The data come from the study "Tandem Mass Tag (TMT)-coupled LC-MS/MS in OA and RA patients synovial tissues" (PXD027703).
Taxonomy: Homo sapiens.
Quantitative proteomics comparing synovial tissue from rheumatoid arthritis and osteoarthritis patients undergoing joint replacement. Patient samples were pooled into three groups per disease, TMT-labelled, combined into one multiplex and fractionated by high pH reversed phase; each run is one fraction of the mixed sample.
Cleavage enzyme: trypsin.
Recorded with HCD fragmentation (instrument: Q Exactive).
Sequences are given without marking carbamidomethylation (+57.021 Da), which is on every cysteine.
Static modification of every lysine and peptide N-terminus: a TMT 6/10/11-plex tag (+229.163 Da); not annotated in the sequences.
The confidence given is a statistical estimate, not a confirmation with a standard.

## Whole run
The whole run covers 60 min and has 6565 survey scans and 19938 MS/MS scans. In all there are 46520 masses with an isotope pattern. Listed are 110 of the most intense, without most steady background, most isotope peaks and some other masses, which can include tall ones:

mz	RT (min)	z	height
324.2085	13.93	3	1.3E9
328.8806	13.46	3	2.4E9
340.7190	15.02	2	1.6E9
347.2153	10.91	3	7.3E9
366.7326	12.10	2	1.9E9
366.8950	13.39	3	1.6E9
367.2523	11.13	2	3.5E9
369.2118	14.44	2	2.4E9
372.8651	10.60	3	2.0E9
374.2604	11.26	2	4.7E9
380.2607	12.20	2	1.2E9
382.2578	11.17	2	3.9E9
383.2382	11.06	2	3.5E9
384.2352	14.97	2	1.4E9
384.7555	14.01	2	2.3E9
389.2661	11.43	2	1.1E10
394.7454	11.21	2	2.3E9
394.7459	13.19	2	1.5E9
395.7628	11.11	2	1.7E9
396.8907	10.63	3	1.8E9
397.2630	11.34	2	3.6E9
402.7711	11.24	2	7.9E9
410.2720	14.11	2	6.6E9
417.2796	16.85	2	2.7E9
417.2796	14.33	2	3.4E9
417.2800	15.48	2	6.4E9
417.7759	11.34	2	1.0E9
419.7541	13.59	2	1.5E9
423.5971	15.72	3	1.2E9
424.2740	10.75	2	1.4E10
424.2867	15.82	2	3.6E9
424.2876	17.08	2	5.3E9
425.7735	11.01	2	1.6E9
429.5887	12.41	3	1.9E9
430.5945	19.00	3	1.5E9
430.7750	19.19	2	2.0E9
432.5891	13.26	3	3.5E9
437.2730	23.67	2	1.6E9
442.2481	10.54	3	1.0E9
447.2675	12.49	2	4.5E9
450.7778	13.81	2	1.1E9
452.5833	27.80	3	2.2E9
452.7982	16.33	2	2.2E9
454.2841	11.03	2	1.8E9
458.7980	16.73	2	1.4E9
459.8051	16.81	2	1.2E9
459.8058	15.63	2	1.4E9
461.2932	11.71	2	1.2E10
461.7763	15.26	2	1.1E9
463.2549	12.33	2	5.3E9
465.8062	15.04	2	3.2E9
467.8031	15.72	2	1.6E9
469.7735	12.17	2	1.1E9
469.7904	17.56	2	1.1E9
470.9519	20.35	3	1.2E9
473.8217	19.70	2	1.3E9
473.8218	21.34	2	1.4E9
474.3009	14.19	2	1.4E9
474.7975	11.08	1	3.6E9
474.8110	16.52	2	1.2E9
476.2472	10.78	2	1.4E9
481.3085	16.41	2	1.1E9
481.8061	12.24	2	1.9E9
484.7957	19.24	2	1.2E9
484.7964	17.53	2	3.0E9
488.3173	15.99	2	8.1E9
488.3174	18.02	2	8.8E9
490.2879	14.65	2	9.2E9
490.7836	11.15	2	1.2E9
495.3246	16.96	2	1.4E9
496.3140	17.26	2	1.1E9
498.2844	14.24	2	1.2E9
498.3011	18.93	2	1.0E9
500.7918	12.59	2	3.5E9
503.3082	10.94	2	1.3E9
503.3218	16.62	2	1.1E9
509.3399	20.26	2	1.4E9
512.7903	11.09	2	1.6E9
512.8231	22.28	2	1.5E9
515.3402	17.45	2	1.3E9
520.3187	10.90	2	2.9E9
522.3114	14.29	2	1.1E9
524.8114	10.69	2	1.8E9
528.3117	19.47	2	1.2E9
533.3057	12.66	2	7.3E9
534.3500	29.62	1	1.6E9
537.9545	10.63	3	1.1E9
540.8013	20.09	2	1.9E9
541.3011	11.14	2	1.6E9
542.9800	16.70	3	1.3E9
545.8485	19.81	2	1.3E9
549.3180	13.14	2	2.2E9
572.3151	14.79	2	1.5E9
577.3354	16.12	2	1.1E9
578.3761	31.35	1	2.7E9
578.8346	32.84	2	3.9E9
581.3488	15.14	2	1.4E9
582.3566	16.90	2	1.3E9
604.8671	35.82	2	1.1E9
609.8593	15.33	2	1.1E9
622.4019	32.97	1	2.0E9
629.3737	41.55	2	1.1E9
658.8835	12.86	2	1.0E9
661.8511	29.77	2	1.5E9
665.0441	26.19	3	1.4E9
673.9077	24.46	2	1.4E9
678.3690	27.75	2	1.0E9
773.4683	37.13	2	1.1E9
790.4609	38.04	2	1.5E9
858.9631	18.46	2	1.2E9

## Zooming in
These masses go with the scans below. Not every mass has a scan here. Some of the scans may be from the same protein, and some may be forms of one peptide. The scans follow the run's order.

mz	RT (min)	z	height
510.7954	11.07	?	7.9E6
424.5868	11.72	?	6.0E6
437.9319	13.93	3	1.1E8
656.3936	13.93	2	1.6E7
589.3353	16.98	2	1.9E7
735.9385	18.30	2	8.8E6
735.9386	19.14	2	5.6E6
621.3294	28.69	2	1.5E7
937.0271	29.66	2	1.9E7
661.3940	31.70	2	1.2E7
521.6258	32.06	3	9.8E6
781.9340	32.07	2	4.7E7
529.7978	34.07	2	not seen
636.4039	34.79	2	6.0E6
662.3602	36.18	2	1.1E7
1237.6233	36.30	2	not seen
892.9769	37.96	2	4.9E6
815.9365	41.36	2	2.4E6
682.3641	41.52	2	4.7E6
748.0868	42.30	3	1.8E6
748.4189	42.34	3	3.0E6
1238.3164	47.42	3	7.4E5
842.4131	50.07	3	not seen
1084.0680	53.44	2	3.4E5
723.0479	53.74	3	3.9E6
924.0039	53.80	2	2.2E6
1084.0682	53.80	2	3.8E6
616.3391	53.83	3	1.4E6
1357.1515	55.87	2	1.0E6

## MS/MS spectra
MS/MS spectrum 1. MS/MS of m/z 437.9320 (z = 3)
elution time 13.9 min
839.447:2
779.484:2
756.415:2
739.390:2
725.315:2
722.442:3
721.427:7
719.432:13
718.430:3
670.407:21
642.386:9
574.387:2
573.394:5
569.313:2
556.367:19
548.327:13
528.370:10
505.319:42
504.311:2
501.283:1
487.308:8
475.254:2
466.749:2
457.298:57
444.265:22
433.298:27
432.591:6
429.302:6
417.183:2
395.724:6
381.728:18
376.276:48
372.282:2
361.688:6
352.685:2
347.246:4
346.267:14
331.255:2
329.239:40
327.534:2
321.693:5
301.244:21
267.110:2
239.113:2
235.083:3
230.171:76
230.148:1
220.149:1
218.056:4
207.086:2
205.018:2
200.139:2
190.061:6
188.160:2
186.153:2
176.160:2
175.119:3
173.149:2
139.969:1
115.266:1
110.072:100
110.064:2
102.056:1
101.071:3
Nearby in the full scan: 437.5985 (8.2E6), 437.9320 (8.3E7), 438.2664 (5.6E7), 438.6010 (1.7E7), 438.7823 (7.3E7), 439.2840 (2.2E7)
Peptide: VQVNHEK (prob. 99%)
Protein: Hexokinase-1 (HK1, P19367)
Fragment annotation: {"376.276": "y1", "505.319": "y2", "321.693": "y3(2+)", "756.415": "y4", "329.239": "b1", "457.298": "b2", "556.367": "b3", "670.407": "b4", "487.308": "y2-H2O", "739.390": "y4-NH3", "395.724": "b5-NH3(2+)", "301.244": "a1", "429.302": "a2", "528.370": "a3", "239.113": "HE-CO internal", "267.110": "HE internal", "101.071": "Q immonium", "102.056": "E immonium", "110.072": "H immonium", "230.171": "tag ion"}

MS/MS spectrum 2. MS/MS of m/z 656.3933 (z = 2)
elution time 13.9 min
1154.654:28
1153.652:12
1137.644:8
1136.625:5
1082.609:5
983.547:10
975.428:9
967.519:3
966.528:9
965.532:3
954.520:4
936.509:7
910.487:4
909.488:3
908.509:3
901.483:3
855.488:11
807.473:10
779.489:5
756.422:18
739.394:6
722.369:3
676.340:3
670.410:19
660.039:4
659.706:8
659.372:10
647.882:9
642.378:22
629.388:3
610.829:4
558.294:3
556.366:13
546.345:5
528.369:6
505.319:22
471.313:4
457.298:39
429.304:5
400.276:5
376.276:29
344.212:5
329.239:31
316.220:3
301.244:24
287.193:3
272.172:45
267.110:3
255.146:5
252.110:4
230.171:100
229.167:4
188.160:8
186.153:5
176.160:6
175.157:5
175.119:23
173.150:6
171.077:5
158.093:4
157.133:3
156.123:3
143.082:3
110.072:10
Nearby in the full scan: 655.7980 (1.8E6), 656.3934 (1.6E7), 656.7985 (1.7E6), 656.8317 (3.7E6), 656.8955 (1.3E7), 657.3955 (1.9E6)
Same neutral mass as scan 1, in a different charge state and at about the same time. The peaks in common include scan 1's b1, b2, b3, b4, y1, y2 and y4.
Peptide: VQVNHEK (prob. 99%)
Protein: Hexokinase-1 (HK1, P19367)
Fragment annotation: {"376.276": "y1", "505.319": "y2", "642.378": "y3", "756.422": "y4", "855.488": "y5", "983.547": "y6", "329.239": "b1", "457.298": "b2", "556.366": "b3", "670.410": "b4", "807.473": "b5", "936.509": "b6", "739.394": "y4-NH3", "965.532": "y6-H2O", "966.528": "y6-NH3", "301.244": "a1", "429.304": "a2", "528.369": "a3", "647.882": "parent-NH3(2+)", "252.110": "NH internal", "267.110": "HE internal", "110.072": "H immonium", "230.171": "tag ion"}

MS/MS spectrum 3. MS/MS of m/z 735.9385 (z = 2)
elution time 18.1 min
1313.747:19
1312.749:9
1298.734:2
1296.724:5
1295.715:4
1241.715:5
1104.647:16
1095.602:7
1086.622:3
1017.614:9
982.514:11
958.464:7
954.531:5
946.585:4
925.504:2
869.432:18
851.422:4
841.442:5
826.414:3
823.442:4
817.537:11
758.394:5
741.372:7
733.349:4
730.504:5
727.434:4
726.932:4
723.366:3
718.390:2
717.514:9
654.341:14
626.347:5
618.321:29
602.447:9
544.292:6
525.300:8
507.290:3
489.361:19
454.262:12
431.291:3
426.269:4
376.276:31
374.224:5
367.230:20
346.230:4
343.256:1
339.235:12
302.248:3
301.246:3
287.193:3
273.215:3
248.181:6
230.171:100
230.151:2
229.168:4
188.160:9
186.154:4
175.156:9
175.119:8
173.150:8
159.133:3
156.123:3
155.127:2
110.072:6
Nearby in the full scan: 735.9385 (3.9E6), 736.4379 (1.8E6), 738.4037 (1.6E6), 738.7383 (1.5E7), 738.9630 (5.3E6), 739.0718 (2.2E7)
Peptide: HSAESQILK (prob. 99%)
Protein: Nicotinamide N-methyltransferase (NNMT, P40261)
Fragment annotation: {"376.276": "y1", "489.361": "y2", "602.447": "y3", "730.504": "y4", "817.537": "y5", "946.585": "y6", "1017.614": "y7", "1104.647": "y8", "367.230": "b1", "454.262": "b2", "525.300": "b3", "654.341": "b4", "741.372": "b5", "869.432": "b6", "982.514": "b7", "1095.602": "b8", "507.290": "b3-H2O", "723.366": "b5-H2O", "851.422": "b6-H2O", "339.235": "a1", "426.269": "a2", "626.347": "a4", "841.442": "a6", "726.932": "parent-H2O(2+)", "110.072": "H immonium", "230.171": "tag ion", "727.434": "parent-H2O(2+) iso1"}

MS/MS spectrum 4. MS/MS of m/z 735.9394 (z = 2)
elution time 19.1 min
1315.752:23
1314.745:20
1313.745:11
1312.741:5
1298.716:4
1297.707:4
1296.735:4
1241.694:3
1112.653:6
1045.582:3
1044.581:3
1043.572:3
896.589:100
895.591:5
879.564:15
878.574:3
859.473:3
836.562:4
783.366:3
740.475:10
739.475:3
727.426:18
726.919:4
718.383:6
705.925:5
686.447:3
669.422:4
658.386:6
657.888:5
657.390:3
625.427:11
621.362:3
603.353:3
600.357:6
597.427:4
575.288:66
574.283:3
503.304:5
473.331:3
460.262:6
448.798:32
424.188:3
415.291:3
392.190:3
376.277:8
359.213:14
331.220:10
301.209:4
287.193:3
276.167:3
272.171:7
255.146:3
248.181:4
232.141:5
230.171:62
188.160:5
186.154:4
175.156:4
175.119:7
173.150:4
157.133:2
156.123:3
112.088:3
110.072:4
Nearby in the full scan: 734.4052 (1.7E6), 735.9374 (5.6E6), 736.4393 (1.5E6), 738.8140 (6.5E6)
Peptide: ETDPLGKPR (prob. 99%)
Protein: Target of Nesh-SH3 (ABI3BP, Q7Z7G0)
Fragment annotation: {"175.119": "y1", "272.171": "y2", "686.447": "y4", "896.589": "y6", "448.798": "y6(2+)", "1112.653": "y8", "359.213": "b1", "460.262": "b2", "575.288": "b3", "600.357": "b7(2+)", "255.146": "y2-NH3", "669.422": "y4-NH3", "879.564": "y6-NH3", "331.220": "a1", "727.426": "parent-NH3(2+)", "625.427": "PLGK internal", "112.088": "R-NH3 immonium", "230.171": "tag ion"}

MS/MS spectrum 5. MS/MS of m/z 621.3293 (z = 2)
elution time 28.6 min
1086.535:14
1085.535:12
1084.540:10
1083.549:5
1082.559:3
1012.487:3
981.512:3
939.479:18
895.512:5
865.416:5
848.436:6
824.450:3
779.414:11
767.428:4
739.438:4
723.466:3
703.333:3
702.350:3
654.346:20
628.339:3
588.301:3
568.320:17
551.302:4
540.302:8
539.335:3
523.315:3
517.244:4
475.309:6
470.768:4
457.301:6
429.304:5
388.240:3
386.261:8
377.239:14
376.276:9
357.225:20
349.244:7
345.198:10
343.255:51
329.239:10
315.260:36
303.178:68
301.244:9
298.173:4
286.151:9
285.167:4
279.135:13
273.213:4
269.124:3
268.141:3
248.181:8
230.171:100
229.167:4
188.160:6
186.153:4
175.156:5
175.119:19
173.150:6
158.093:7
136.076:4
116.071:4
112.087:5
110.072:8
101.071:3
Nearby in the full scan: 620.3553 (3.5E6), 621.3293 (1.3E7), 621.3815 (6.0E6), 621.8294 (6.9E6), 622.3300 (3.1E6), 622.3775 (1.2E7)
Peptide: FYNIGDQR (prob. 99%)
Protein: Target of Nesh-SH3 (ABI3BP, Q7Z7G0)
Fragment annotation: {"175.119": "y1", "303.178": "y2", "702.350": "y6", "865.416": "y7", "377.239": "b1", "540.302": "b2", "654.346": "b3", "767.428": "b4", "824.450": "b5", "939.479": "b6", "158.093": "y1-NH3", "285.167": "y2-H2O", "286.151": "y2-NH3", "349.244": "a1", "739.438": "a4", "101.071": "Q immonium", "112.087": "R-NH3 immonium", "136.076": "Y immonium", "230.171": "tag ion"}

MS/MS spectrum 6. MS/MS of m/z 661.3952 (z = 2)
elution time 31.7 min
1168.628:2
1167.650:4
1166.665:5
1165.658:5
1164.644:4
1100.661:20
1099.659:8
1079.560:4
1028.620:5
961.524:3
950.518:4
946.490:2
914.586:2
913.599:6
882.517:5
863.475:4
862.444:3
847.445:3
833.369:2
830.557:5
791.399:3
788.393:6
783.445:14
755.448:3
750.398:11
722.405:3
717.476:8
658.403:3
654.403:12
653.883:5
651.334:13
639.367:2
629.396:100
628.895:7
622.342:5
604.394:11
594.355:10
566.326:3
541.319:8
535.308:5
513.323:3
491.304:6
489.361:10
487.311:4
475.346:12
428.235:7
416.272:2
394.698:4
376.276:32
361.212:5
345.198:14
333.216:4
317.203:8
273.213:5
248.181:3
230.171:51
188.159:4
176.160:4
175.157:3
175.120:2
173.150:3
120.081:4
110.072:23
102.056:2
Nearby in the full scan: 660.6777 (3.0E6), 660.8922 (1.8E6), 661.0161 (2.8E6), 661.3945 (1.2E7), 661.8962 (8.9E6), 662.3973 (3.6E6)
Peptide: DM(+15.99)LLEVK (prob. 99%)
Protein: Hexokinase-1 (HK1, P19367)
Fragment annotation: {"376.276": "y1", "475.346": "y2", "604.394": "y3", "717.476": "y4", "830.557": "y5", "345.198": "b1", "847.445": "b5", "913.599": "y6-CH4SO", "428.235": "b2-CH4SO", "541.319": "b3-CH4SO", "654.403": "b4-CH4SO", "783.445": "b5-CH4SO", "882.517": "b6-CH4SO", "317.203": "a1", "629.396": "parent-CH4SO(2+)", "102.056": "E immonium", "230.171": "tag ion"}
Another precursor seems to contribute: GTFSQLSELHCDK/3 at m/z 660.68, with y2 491.304, b3 535.308, b4 622.342, y3 651.334, b5 750.398, y4 788.393, b7 950.518, b8 1079.560

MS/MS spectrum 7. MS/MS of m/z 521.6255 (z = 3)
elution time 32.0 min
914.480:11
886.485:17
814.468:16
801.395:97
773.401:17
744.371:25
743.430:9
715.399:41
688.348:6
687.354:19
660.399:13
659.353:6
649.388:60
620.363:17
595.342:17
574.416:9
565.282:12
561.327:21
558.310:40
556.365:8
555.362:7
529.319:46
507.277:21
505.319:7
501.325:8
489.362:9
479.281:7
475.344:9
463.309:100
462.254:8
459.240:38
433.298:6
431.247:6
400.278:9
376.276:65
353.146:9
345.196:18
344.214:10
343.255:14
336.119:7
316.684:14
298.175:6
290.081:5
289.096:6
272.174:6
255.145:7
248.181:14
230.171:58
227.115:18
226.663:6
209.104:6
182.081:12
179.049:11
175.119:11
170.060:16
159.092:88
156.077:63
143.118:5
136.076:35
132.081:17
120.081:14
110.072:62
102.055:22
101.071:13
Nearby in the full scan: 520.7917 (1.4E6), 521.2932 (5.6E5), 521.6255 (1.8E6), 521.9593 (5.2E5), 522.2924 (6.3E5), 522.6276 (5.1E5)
Peptide: DNVEGGIWSK (prob. 99%)
Protein: Target of Nesh-SH3 (ABI3BP, Q7Z7G0)
Fragment annotation: {"376.276": "y1", "463.309": "y2", "649.388": "y3", "345.196": "b1", "459.240": "b2", "558.310": "b3", "687.354": "b4", "744.371": "b5", "801.395": "b6", "914.480": "b7", "316.684": "y3-NH3(2+)", "431.247": "a2", "659.353": "a4", "773.401": "a6", "886.485": "a7", "102.055": "E immonium", "159.092": "W immonium", "230.171": "tag ion"}

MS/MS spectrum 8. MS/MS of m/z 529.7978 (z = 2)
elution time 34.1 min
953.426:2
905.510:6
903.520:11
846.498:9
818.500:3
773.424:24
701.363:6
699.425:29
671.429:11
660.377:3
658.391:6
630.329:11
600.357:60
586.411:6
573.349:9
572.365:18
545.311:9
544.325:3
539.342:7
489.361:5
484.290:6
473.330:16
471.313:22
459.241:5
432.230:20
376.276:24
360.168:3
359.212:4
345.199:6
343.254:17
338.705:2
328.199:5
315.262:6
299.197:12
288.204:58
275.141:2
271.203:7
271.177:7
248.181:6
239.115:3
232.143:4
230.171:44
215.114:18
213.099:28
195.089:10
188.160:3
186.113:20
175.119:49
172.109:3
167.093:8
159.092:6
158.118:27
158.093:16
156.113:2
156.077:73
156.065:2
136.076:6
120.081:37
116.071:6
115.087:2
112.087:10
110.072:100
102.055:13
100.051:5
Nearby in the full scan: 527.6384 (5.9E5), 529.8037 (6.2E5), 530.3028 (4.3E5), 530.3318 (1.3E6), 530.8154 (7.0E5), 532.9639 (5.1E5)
Peptide: LQEVFGH (prob. 99%)
Protein: Arginine--tRNA ligase, cytoplasmic (RARS1, P54136)
Fragment annotation: {"156.077": "y1", "213.099": "y2", "360.168": "y3", "459.241": "y4", "343.254": "b1", "471.313": "b2", "600.357": "b3", "699.425": "b4", "846.498": "b5", "903.520": "b6", "195.089": "y2-H2O", "315.262": "a1", "572.365": "a3", "671.429": "a4", "818.500": "a5", "102.055": "E immonium", "110.072": "H immonium", "120.081": "F immonium", "230.171": "tag ion"}

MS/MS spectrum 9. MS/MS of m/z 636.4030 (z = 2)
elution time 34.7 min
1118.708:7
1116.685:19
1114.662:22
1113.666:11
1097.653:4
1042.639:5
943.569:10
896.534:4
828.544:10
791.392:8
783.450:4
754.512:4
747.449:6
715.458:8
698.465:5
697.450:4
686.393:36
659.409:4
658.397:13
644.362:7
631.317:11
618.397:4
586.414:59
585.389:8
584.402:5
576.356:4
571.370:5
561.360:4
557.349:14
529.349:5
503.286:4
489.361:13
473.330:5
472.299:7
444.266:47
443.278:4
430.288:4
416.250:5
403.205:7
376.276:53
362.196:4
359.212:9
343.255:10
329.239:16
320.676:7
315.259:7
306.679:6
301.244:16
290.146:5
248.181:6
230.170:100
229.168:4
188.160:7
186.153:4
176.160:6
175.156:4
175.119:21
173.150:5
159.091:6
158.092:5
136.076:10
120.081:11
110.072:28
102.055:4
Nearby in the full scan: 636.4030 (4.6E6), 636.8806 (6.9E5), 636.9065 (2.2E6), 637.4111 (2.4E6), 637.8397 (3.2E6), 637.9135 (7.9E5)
Peptide: VDLEPLK (prob. 99%)
Protein: Nestin (NES, P48681)
Fragment annotation: {"376.276": "y1", "489.361": "y2", "586.414": "y3", "715.458": "y4", "828.544": "y5", "943.569": "y6", "329.239": "b1", "444.266": "b2", "557.349": "b3", "686.393": "b4", "783.450": "b5", "896.534": "b6", "697.450": "y4-H2O", "301.244": "a1", "529.349": "a3", "658.397": "a4", "102.055": "E immonium", "230.170": "tag ion"}

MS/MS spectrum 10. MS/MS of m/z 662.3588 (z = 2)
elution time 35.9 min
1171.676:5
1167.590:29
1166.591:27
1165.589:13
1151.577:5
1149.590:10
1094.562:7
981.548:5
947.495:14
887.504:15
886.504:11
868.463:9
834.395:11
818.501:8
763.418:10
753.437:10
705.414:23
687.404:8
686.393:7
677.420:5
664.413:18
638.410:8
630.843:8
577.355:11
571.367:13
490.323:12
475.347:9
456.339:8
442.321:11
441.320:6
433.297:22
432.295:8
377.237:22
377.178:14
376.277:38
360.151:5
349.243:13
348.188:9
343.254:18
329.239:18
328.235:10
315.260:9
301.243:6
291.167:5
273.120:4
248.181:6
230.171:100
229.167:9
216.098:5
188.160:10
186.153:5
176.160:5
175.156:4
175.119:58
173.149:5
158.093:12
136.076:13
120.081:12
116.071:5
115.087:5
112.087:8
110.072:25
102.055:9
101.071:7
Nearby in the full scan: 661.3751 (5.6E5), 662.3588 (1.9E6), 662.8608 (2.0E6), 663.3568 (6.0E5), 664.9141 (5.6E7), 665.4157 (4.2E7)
Peptide: FLSQIESDR (prob. 99%)
Protein: Hexokinase-1 (HK1, P19367) (or a close relative)
Fragment annotation: {"175.119": "y1", "377.178": "y3", "834.395": "y7", "377.237": "b1", "490.323": "b2", "577.355": "b3", "705.414": "b4", "818.501": "b5", "1149.590": "b8", "158.093": "y1-NH3", "273.120": "y2-NH3", "360.151": "y3-NH3", "687.404": "b4-H2O", "349.243": "a1", "677.420": "a4", "101.071": "Q immonium", "102.055": "E immonium", "112.087": "R-NH3 immonium", "120.081": "F immonium", "230.171": "tag ion"}

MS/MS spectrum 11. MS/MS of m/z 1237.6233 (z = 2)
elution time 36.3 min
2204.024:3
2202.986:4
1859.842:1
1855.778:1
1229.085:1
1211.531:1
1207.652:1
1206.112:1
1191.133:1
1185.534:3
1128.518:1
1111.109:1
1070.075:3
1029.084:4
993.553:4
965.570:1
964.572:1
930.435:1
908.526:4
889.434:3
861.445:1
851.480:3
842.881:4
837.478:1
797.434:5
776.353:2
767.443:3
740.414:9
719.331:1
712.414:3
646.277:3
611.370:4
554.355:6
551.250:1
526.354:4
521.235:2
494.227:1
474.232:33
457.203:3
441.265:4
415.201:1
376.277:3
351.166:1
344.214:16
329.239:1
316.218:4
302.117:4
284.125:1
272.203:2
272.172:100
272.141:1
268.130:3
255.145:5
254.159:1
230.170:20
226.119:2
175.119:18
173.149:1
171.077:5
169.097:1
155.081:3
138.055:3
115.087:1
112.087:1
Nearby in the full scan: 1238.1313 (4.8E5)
Peptide: NPLGEGPVSNTVAFSTESADPR (prob. 90%)
Protein: Target of Nesh-SH3 (ABI3BP, Q7Z7G0)
Fragment annotation: {"175.119": "y1", "272.172": "y2", "344.214": "b1", "441.265": "b2", "554.355": "b3", "611.370": "b4", "740.414": "b5", "797.434": "b6", "993.553": "b8", "254.159": "y2-H2O", "255.145": "y2-NH3", "316.218": "a1", "526.354": "a3", "712.414": "a5", "155.081": "GP internal", "284.125": "EGP internal", "112.087": "R-NH3 immonium", "230.170": "tag ion"}

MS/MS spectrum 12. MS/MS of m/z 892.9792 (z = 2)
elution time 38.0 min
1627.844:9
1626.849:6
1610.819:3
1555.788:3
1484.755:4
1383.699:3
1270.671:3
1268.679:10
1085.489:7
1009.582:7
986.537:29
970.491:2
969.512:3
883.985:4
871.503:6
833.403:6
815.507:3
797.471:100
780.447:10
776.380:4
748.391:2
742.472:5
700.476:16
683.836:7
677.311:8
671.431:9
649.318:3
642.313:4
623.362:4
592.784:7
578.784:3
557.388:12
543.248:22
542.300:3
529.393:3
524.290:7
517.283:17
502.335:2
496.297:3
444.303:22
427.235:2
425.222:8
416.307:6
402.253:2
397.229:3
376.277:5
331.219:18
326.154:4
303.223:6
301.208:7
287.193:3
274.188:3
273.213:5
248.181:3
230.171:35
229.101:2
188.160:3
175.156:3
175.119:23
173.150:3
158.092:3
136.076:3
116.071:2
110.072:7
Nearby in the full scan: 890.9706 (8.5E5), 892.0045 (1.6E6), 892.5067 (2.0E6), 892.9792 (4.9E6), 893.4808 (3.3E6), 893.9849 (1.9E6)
Peptide: ATDCVGHDVVTLLR (prob. 99%)
Protein: Hexokinase-1 (HK1, P19367)
Fragment annotation: {"175.119": "y1", "502.335": "y4", "700.476": "y6", "815.507": "y7", "1009.582": "y9", "1268.679": "y11", "1383.699": "y12", "1484.755": "y13", "301.208": "b1", "402.253": "b2", "517.283": "b3", "677.311": "b4", "776.380": "b5", "833.403": "b6", "1085.489": "b8", "543.248": "b8(2+)", "592.784": "b9(2+)", "642.313": "b10(2+)", "1610.819": "b13", "158.092": "y1-NH3", "683.836": "b11-H2O(2+)", "273.213": "a1", "649.318": "a4", "748.391": "a5", "883.985": "parent-H2O(2+)", "110.072": "H immonium", "230.171": "tag ion"}

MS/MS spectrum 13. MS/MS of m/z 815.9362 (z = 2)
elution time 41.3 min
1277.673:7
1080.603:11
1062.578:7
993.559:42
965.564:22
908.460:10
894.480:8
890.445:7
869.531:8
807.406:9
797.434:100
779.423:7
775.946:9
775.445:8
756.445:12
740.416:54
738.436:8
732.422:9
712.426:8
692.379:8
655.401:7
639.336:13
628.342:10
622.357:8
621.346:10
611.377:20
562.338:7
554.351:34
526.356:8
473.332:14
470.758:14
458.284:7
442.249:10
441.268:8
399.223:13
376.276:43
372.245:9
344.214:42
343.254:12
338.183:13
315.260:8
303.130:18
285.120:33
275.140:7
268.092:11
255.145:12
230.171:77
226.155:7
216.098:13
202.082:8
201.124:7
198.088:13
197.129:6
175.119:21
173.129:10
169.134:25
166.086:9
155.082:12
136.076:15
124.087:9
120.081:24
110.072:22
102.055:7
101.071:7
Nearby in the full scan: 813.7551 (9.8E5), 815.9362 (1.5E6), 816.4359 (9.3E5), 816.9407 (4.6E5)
Relative to scan 11, the neutral mass is about 843.37 Da lighter. Shared peaks include that scan's b1, b2, b3, b4, b5, b6 and b8.
Peptide: NPLGEGPVSNTVAF (prob. 99%)
Protein: Target of Nesh-SH3 (ABI3BP, Q7Z7G0)
Fragment annotation: {"166.086": "y1", "344.214": "b1", "441.268": "b2", "554.351": "b3", "611.377": "b4", "740.416": "b5", "797.434": "b6", "894.480": "b7", "993.559": "b8", "1080.603": "b9", "779.423": "b6-H2O", "1062.578": "b9-H2O", "1277.673": "b11-H2O", "526.356": "a3", "712.426": "a5", "965.564": "a8", "285.120": "SNT-H2O internal", "303.130": "SNT internal", "102.055": "E immonium", "120.081": "F immonium", "230.171": "tag ion"}

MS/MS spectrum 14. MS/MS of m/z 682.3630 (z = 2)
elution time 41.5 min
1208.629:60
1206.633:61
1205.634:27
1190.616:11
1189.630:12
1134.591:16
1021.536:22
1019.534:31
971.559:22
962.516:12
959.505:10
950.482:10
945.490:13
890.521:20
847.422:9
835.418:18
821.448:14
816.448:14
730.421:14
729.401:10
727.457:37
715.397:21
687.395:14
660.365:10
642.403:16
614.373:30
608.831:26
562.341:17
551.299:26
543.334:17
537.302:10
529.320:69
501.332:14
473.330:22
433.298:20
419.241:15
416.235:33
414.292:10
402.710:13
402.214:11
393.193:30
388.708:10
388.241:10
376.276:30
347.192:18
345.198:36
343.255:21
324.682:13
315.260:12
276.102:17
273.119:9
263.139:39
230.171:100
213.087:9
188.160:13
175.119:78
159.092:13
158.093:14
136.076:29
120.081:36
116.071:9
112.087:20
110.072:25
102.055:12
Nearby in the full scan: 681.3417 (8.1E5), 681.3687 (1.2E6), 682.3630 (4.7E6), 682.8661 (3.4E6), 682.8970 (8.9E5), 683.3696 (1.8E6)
Peptide: DAIWTERPF (prob. 99%)
Protein: Target of Nesh-SH3 (ABI3BP, Q7Z7G0)
Fragment annotation: {"263.139": "y2", "419.241": "y3", "835.418": "y6", "1019.534": "y8", "345.198": "b1", "416.235": "b2", "529.320": "b3", "715.397": "b4", "816.448": "b5", "945.490": "b6", "551.299": "b7(2+)", "402.214": "y3-NH3", "388.241": "a2", "102.055": "E immonium", "112.087": "R-NH3 immonium", "120.081": "F immonium", "159.092": "W immonium", "230.171": "tag ion"}

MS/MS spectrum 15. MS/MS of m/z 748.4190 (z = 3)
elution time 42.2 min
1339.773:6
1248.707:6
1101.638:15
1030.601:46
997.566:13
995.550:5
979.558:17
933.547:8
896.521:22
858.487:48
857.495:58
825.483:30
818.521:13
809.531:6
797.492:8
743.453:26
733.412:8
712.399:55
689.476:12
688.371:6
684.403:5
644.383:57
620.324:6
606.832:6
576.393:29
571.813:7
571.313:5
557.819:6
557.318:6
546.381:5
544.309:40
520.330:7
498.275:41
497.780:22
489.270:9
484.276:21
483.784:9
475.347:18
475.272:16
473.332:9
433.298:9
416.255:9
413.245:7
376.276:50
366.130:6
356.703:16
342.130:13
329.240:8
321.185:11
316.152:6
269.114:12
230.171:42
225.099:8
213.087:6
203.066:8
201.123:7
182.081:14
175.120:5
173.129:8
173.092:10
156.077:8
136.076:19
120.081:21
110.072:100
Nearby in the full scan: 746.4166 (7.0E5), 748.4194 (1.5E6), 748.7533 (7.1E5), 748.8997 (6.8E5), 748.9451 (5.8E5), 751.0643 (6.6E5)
Peptide: VSLDVNHFAPDELTVK isolated at M+1 (prob. 60%); or VSLDVN(+0.98)HFAPDELTVK (prob. 25%)
Protein: Heat shock protein beta-1 (HSPB1, P04792)
Fragment annotation for the first candidate: {"376.276": "y1", "475.347": "y2", "576.393": "y3", "689.476": "y4", "818.521": "y5", "933.547": "y6", "1030.601": "y7", "1101.638": "y8", "1248.707": "y9", "329.240": "b1", "644.383": "b4", "743.453": "b5", "857.495": "b6", "497.780": "b7(2+)", "571.313": "b8(2+)", "606.832": "b9(2+)", "489.270": "b7-NH3(2+)", "173.129": "SL-CO internal", "201.123": "SL internal", "213.087": "PD internal", "316.152": "SLD internal", "342.130": "PDE internal", "110.072": "H immonium", "120.081": "F immonium", "230.171": "tag ion", "571.813": "b8(2+) iso1"}

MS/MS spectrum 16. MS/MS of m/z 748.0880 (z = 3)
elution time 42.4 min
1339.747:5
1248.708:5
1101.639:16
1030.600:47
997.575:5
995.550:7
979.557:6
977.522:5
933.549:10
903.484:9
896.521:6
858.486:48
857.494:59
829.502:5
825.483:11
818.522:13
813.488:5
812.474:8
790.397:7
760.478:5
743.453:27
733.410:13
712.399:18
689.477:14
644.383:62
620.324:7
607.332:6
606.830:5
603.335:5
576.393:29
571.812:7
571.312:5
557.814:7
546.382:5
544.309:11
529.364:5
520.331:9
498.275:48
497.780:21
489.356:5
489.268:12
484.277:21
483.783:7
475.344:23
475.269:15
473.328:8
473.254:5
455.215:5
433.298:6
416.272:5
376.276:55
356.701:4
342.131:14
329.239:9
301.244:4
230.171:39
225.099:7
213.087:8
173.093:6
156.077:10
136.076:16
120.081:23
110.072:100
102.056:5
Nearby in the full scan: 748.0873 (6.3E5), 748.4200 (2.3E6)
Peptide: VSLDVNHFAPDELTVK (prob. 99%)
Protein: Heat shock protein beta-1 (HSPB1, P04792)
Fragment annotation: {"376.276": "y1", "475.344": "y2", "576.393": "y3", "689.477": "y4", "818.522": "y5", "933.549": "y6", "1030.600": "y7", "1101.639": "y8", "1248.708": "y9", "329.239": "b1", "416.272": "b2", "644.383": "b4", "743.453": "b5", "857.494": "b6", "497.780": "b7(2+)", "571.312": "b8(2+)", "606.830": "b9(2+)", "977.522": "b7-NH3", "489.268": "b7-NH3(2+)", "301.244": "a1", "829.502": "a6", "213.087": "PD internal", "342.131": "PDE internal", "455.215": "PDEL internal", "102.056": "E immonium", "110.072": "H immonium", "120.081": "F immonium", "230.171": "tag ion", "571.812": "b8(2+) iso1", "607.332": "b9(2+) iso1"}

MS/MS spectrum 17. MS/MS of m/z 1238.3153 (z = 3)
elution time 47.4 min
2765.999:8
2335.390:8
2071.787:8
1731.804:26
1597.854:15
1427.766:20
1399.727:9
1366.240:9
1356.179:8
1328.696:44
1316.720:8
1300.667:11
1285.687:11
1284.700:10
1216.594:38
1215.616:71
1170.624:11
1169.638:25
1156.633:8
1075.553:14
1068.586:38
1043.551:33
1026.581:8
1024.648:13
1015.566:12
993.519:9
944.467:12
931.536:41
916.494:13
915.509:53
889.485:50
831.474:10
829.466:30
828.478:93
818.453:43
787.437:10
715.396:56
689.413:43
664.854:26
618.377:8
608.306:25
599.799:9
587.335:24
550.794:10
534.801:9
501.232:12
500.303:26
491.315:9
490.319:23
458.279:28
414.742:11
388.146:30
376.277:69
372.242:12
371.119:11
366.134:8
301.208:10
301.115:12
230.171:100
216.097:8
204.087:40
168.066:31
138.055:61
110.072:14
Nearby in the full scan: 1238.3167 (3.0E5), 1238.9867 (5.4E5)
Peptide: AAQSQLSQGDLVVAIDGVNTDTMTHLEAQNK (prob. 99%)
Protein: LIM domain-binding protein 3 (LDB3, O75112)
Fragment annotation: {"376.277": "y1", "490.319": "y2", "618.377": "y3", "689.413": "y4", "818.453": "y5", "931.536": "y6", "1068.586": "y7", "534.801": "y7(2+)", "1169.638": "y8", "1300.667": "y9", "944.467": "y15(2+)", "1399.727": "y24(2+)", "301.208": "b1", "372.242": "b2", "500.303": "b3", "587.335": "b4", "715.396": "b5", "828.478": "b6", "915.509": "b7", "1043.551": "b8", "1215.616": "b10", "1328.696": "b11", "1427.766": "b12", "1597.854": "b14", "1015.566": "a8", "216.097": "QS internal", "301.115": "QGD internal", "388.146": "SQGD internal", "110.072": "H immonium", "230.171": "tag ion"}

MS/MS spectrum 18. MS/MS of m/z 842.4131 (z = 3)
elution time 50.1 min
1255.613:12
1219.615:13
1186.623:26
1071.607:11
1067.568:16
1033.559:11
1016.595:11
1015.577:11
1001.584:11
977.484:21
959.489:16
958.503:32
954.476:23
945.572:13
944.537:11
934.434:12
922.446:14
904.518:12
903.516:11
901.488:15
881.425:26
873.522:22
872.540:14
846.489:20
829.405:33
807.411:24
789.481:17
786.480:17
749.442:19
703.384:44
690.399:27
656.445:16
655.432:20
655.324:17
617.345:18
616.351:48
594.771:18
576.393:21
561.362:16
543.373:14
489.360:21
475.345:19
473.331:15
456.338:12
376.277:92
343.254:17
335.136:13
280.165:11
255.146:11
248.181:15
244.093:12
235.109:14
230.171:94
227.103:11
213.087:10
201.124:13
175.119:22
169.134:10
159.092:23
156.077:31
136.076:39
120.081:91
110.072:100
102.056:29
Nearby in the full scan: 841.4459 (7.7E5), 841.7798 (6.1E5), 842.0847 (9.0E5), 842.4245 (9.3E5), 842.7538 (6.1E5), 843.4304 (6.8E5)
Peptide: ILAQMTGTEFMQDPDEEALR isolated at M+1 (prob. 55%)
Protein: LIM domain-binding protein 3 (LDB3, O75112), if the peptide is right
Fragment annotation: {"175.119": "y1", "829.405": "y7", "343.254": "b1", "456.338": "b2", "655.432": "b4", "786.480": "b5", "944.537": "b7", "102.056": "E immonium", "120.081": "F immonium", "230.171": "tag ion"}

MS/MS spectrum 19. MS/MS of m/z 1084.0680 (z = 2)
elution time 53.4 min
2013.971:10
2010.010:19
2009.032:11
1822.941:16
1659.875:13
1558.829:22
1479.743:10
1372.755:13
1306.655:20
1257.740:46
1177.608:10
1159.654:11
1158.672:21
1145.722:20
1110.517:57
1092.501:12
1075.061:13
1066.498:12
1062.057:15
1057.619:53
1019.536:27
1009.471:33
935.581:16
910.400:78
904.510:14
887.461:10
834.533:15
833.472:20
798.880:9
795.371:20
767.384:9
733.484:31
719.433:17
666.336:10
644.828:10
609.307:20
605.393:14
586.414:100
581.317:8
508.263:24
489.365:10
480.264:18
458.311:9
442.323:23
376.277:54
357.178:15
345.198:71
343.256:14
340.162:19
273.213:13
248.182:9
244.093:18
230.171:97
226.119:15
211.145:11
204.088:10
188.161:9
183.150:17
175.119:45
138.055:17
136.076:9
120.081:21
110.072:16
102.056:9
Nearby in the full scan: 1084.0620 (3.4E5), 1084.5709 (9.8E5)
Peptide: DYTGEDVTPQNFLAVLR (prob. 99%)
Protein: Legumain (LGMN, Q99538)
Fragment annotation: {"175.119": "y1", "458.311": "y4", "1057.619": "y9", "1158.672": "y10", "1257.740": "y11", "1372.755": "y12", "1558.829": "y14", "1659.875": "y15", "1822.941": "y16", "345.198": "b1", "508.263": "b2", "609.307": "b3", "666.336": "b4", "795.371": "b5", "910.400": "b6", "1009.471": "b7", "1110.517": "b8", "1092.501": "b8-H2O", "480.264": "a2", "581.317": "a3", "767.384": "a5", "1075.061": "parent-H2O(2+)", "226.119": "PQ internal", "340.162": "PQN internal", "102.056": "E immonium", "120.081": "F immonium", "136.076": "Y immonium", "230.171": "tag ion"}

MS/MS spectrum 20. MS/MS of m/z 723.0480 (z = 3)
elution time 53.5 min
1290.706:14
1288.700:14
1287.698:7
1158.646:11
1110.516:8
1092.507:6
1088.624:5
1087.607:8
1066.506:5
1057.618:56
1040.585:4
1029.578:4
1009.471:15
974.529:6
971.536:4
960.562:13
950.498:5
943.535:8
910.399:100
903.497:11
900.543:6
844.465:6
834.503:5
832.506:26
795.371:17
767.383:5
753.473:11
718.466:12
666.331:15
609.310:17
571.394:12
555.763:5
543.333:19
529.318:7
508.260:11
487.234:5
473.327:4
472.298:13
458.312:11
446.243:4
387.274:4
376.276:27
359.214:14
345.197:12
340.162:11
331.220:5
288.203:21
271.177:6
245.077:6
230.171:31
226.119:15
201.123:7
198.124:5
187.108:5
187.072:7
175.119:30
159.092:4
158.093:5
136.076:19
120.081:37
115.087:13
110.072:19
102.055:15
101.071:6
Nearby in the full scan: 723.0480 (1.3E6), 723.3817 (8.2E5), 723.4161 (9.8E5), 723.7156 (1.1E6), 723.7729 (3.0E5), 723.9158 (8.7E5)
The same neutral mass as scan 19, in a different charge state and at about the same time. The peaks in common include that scan's b4, b5, b6, b7, b8, y1, y4 and y9.
Peptide: DYTGEDVTPQNFLAVLR (prob. 99%)
Protein: Legumain (LGMN, Q99538)
Fragment annotation: {"175.119": "y1", "288.203": "y2", "387.274": "y3", "458.312": "y4", "571.394": "y5", "718.466": "y6", "832.506": "y7", "960.562": "y8", "1057.618": "y9", "529.318": "y9(2+)", "345.197": "b1", "508.260": "b2", "609.310": "b3", "666.331": "b4", "795.371": "b5", "910.399": "b6", "1009.471": "b7", "1110.516": "b8", "158.093": "y1-NH3", "271.177": "y2-NH3", "943.535": "y8-NH3", "1040.585": "y9-NH3", "1092.507": "b8-H2O", "767.383": "a5", "187.072": "GE internal", "198.124": "PQ-CO internal", "201.123": "VT internal", "226.119": "PQ internal", "245.077": "ED internal", "340.162": "PQN internal", "446.243": "NFLA internal", "487.234": "PQNF internal", "101.071": "Q immonium", "102.055": "E immonium", "120.081": "F immonium", "136.076": "Y immonium", "230.171": "tag ion"}
Another precursor seems to contribute: ELAPLFEELR/2 at m/z 723.42, with b2 472.298, b3 543.333, b5 753.473, b6 900.543, y7 903.497, y8 974.529, b7 1029.578

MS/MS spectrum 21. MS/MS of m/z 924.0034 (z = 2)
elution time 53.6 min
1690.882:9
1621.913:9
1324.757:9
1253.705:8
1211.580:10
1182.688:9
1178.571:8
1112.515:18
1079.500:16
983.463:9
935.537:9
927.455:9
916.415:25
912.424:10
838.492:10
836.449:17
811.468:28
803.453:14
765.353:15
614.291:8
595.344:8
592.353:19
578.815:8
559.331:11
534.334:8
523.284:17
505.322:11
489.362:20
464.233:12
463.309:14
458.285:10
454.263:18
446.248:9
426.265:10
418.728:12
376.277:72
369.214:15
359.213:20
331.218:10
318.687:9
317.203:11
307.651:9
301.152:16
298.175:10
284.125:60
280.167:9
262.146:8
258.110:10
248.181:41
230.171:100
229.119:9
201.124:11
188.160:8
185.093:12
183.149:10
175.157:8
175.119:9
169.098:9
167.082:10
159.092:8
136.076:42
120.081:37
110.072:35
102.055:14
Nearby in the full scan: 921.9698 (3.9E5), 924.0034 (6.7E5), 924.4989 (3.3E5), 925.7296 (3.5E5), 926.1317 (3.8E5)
Peptide: EYNEFAEVFLK (prob. 99%)
Protein: Importin-7 (IPO7, O95373)
Fragment annotation: {"376.277": "y1", "489.362": "y2", "359.213": "b1", "765.353": "b4", "912.424": "b5", "983.463": "b6", "1112.515": "b7", "1211.580": "b8", "331.218": "a1", "102.055": "E immonium", "120.081": "F immonium", "136.076": "Y immonium", "230.171": "tag ion"}

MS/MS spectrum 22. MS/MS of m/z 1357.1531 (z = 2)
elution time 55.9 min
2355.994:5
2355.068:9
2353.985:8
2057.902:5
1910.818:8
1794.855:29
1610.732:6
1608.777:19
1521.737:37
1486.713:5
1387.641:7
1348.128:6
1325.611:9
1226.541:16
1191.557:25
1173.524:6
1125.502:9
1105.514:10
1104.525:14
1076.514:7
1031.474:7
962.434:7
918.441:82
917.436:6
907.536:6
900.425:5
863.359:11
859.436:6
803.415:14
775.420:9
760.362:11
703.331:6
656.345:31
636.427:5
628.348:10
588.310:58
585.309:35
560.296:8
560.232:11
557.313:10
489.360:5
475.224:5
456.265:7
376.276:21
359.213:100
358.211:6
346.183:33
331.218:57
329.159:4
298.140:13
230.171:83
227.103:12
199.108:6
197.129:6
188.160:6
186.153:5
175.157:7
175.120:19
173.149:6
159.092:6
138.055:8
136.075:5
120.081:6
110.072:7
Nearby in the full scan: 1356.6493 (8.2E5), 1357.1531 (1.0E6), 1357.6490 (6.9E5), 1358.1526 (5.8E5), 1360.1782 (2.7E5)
Peptide: EPEAFDWSPVVTYVCDLEGNR isolated at M+1 (prob. 99%)
Protein: Nicotinamide N-methyltransferase (NNMT, P40261)
Fragment annotation: {"175.120": "y1", "346.183": "y3", "475.224": "y4", "588.310": "y5", "703.331": "y6", "863.359": "y7", "962.434": "y8", "1125.502": "y9", "1226.541": "y10", "1325.611": "y11", "1521.737": "y13", "1608.777": "y14", "1794.855": "y15", "359.213": "b1", "456.265": "b2", "585.309": "b3", "656.345": "b4", "803.415": "b5", "918.441": "b6", "1104.525": "b7", "1191.557": "b8", "329.159": "y3-NH3", "900.425": "b6-H2O", "1173.524": "b8-H2O", "331.218": "a1", "557.313": "a3", "628.348": "a4", "775.420": "a5", "1348.128": "parent-NH3(2+)", "197.129": "PV internal", "199.108": "PE-CO internal", "227.103": "PE internal", "298.140": "PEA internal", "560.232": "PEAFD internal", "120.081": "F immonium", "136.075": "Y immonium", "159.092": "W immonium", "230.171": "tag ion"}

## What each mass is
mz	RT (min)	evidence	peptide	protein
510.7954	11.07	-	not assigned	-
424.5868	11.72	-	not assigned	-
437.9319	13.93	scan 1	VQVNHEK	HK1
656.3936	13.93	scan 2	VQVNHEK	HK1
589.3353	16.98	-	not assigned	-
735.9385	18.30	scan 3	HSAESQILK	NNMT
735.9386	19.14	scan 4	ETDPLGKPR	ABI3BP
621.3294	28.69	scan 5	FYNIGDQR	ABI3BP
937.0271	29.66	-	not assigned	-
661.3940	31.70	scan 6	DM(+15.99)LLEVK	HK1
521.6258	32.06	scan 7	DNVEGGIWSK	ABI3BP
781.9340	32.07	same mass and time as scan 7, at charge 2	DNVEGGIWSK	ABI3BP
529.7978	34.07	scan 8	LQEVFGH	RARS1
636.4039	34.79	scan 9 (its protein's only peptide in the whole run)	VDLEPLK	NES (rests on one peptide)
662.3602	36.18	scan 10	FLSQIESDR	HK1 (or a close relative)
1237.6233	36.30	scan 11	NPLGEGPVSNTVAFSTESADPR	ABI3BP
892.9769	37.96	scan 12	ATDCVGHDVVTLLR	HK1
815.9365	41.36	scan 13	NPLGEGPVSNTVAF	ABI3BP
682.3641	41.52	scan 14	DAIWTERPF	ABI3BP
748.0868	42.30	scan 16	VSLDVNHFAPDELTVK	HSPB1
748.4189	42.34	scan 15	VSLDVNHFAPDELTVK isolated at M+1 (uncertain)	HSPB1
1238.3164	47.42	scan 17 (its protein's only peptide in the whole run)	AAQSQLSQGDLVVAIDGVNTDTMTHLEAQNK	LDB3 (rests on one peptide)
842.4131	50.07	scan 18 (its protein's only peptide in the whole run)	ILAQMTGTEFMQDPDEEALR isolated at M+1 (uncertain)	LDB3, if the peptide is right (rests on one peptide)
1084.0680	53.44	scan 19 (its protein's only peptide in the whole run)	DYTGEDVTPQNFLAVLR	LGMN (rests on one peptide)
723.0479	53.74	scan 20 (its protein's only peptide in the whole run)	DYTGEDVTPQNFLAVLR	LGMN (rests on one peptide)
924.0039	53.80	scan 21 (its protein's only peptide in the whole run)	EYNEFAEVFLK	IPO7 (rests on one peptide)
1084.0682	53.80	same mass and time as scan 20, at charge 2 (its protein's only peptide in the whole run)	DYTGEDVTPQNFLAVLR	LGMN (rests on one peptide)
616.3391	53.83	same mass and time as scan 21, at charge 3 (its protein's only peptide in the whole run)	EYNEFAEVFLK	IPO7 (rests on one peptide)
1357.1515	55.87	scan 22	EPEAFDWSPVVTYVCDLEGNR isolated at M+1	NNMT

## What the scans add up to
- Scans 1, 2, 6, 10 and 12: 4 peptides of Hexokinase-1 (HK1, P19367). These scans cover residues 95-101, 482-488, 625-638 and 786-794 of its 917 residues. 1 of the peptides could also come from a close relative.
- Scans 3 and 22: 2 peptides of Nicotinamide N-methyltransferase (NNMT, P40261). These scans cover residues 31-39 and 101-121 of its 264 residues.
- Scans 4, 5, 7, 11, 13 and 14: 6 peptides of Target of Nesh-SH3 (ABI3BP, Q7Z7G0). These scans cover residues 196-205, 782-790, 908-929, 939-947 and 992-999 of its 1068 residues.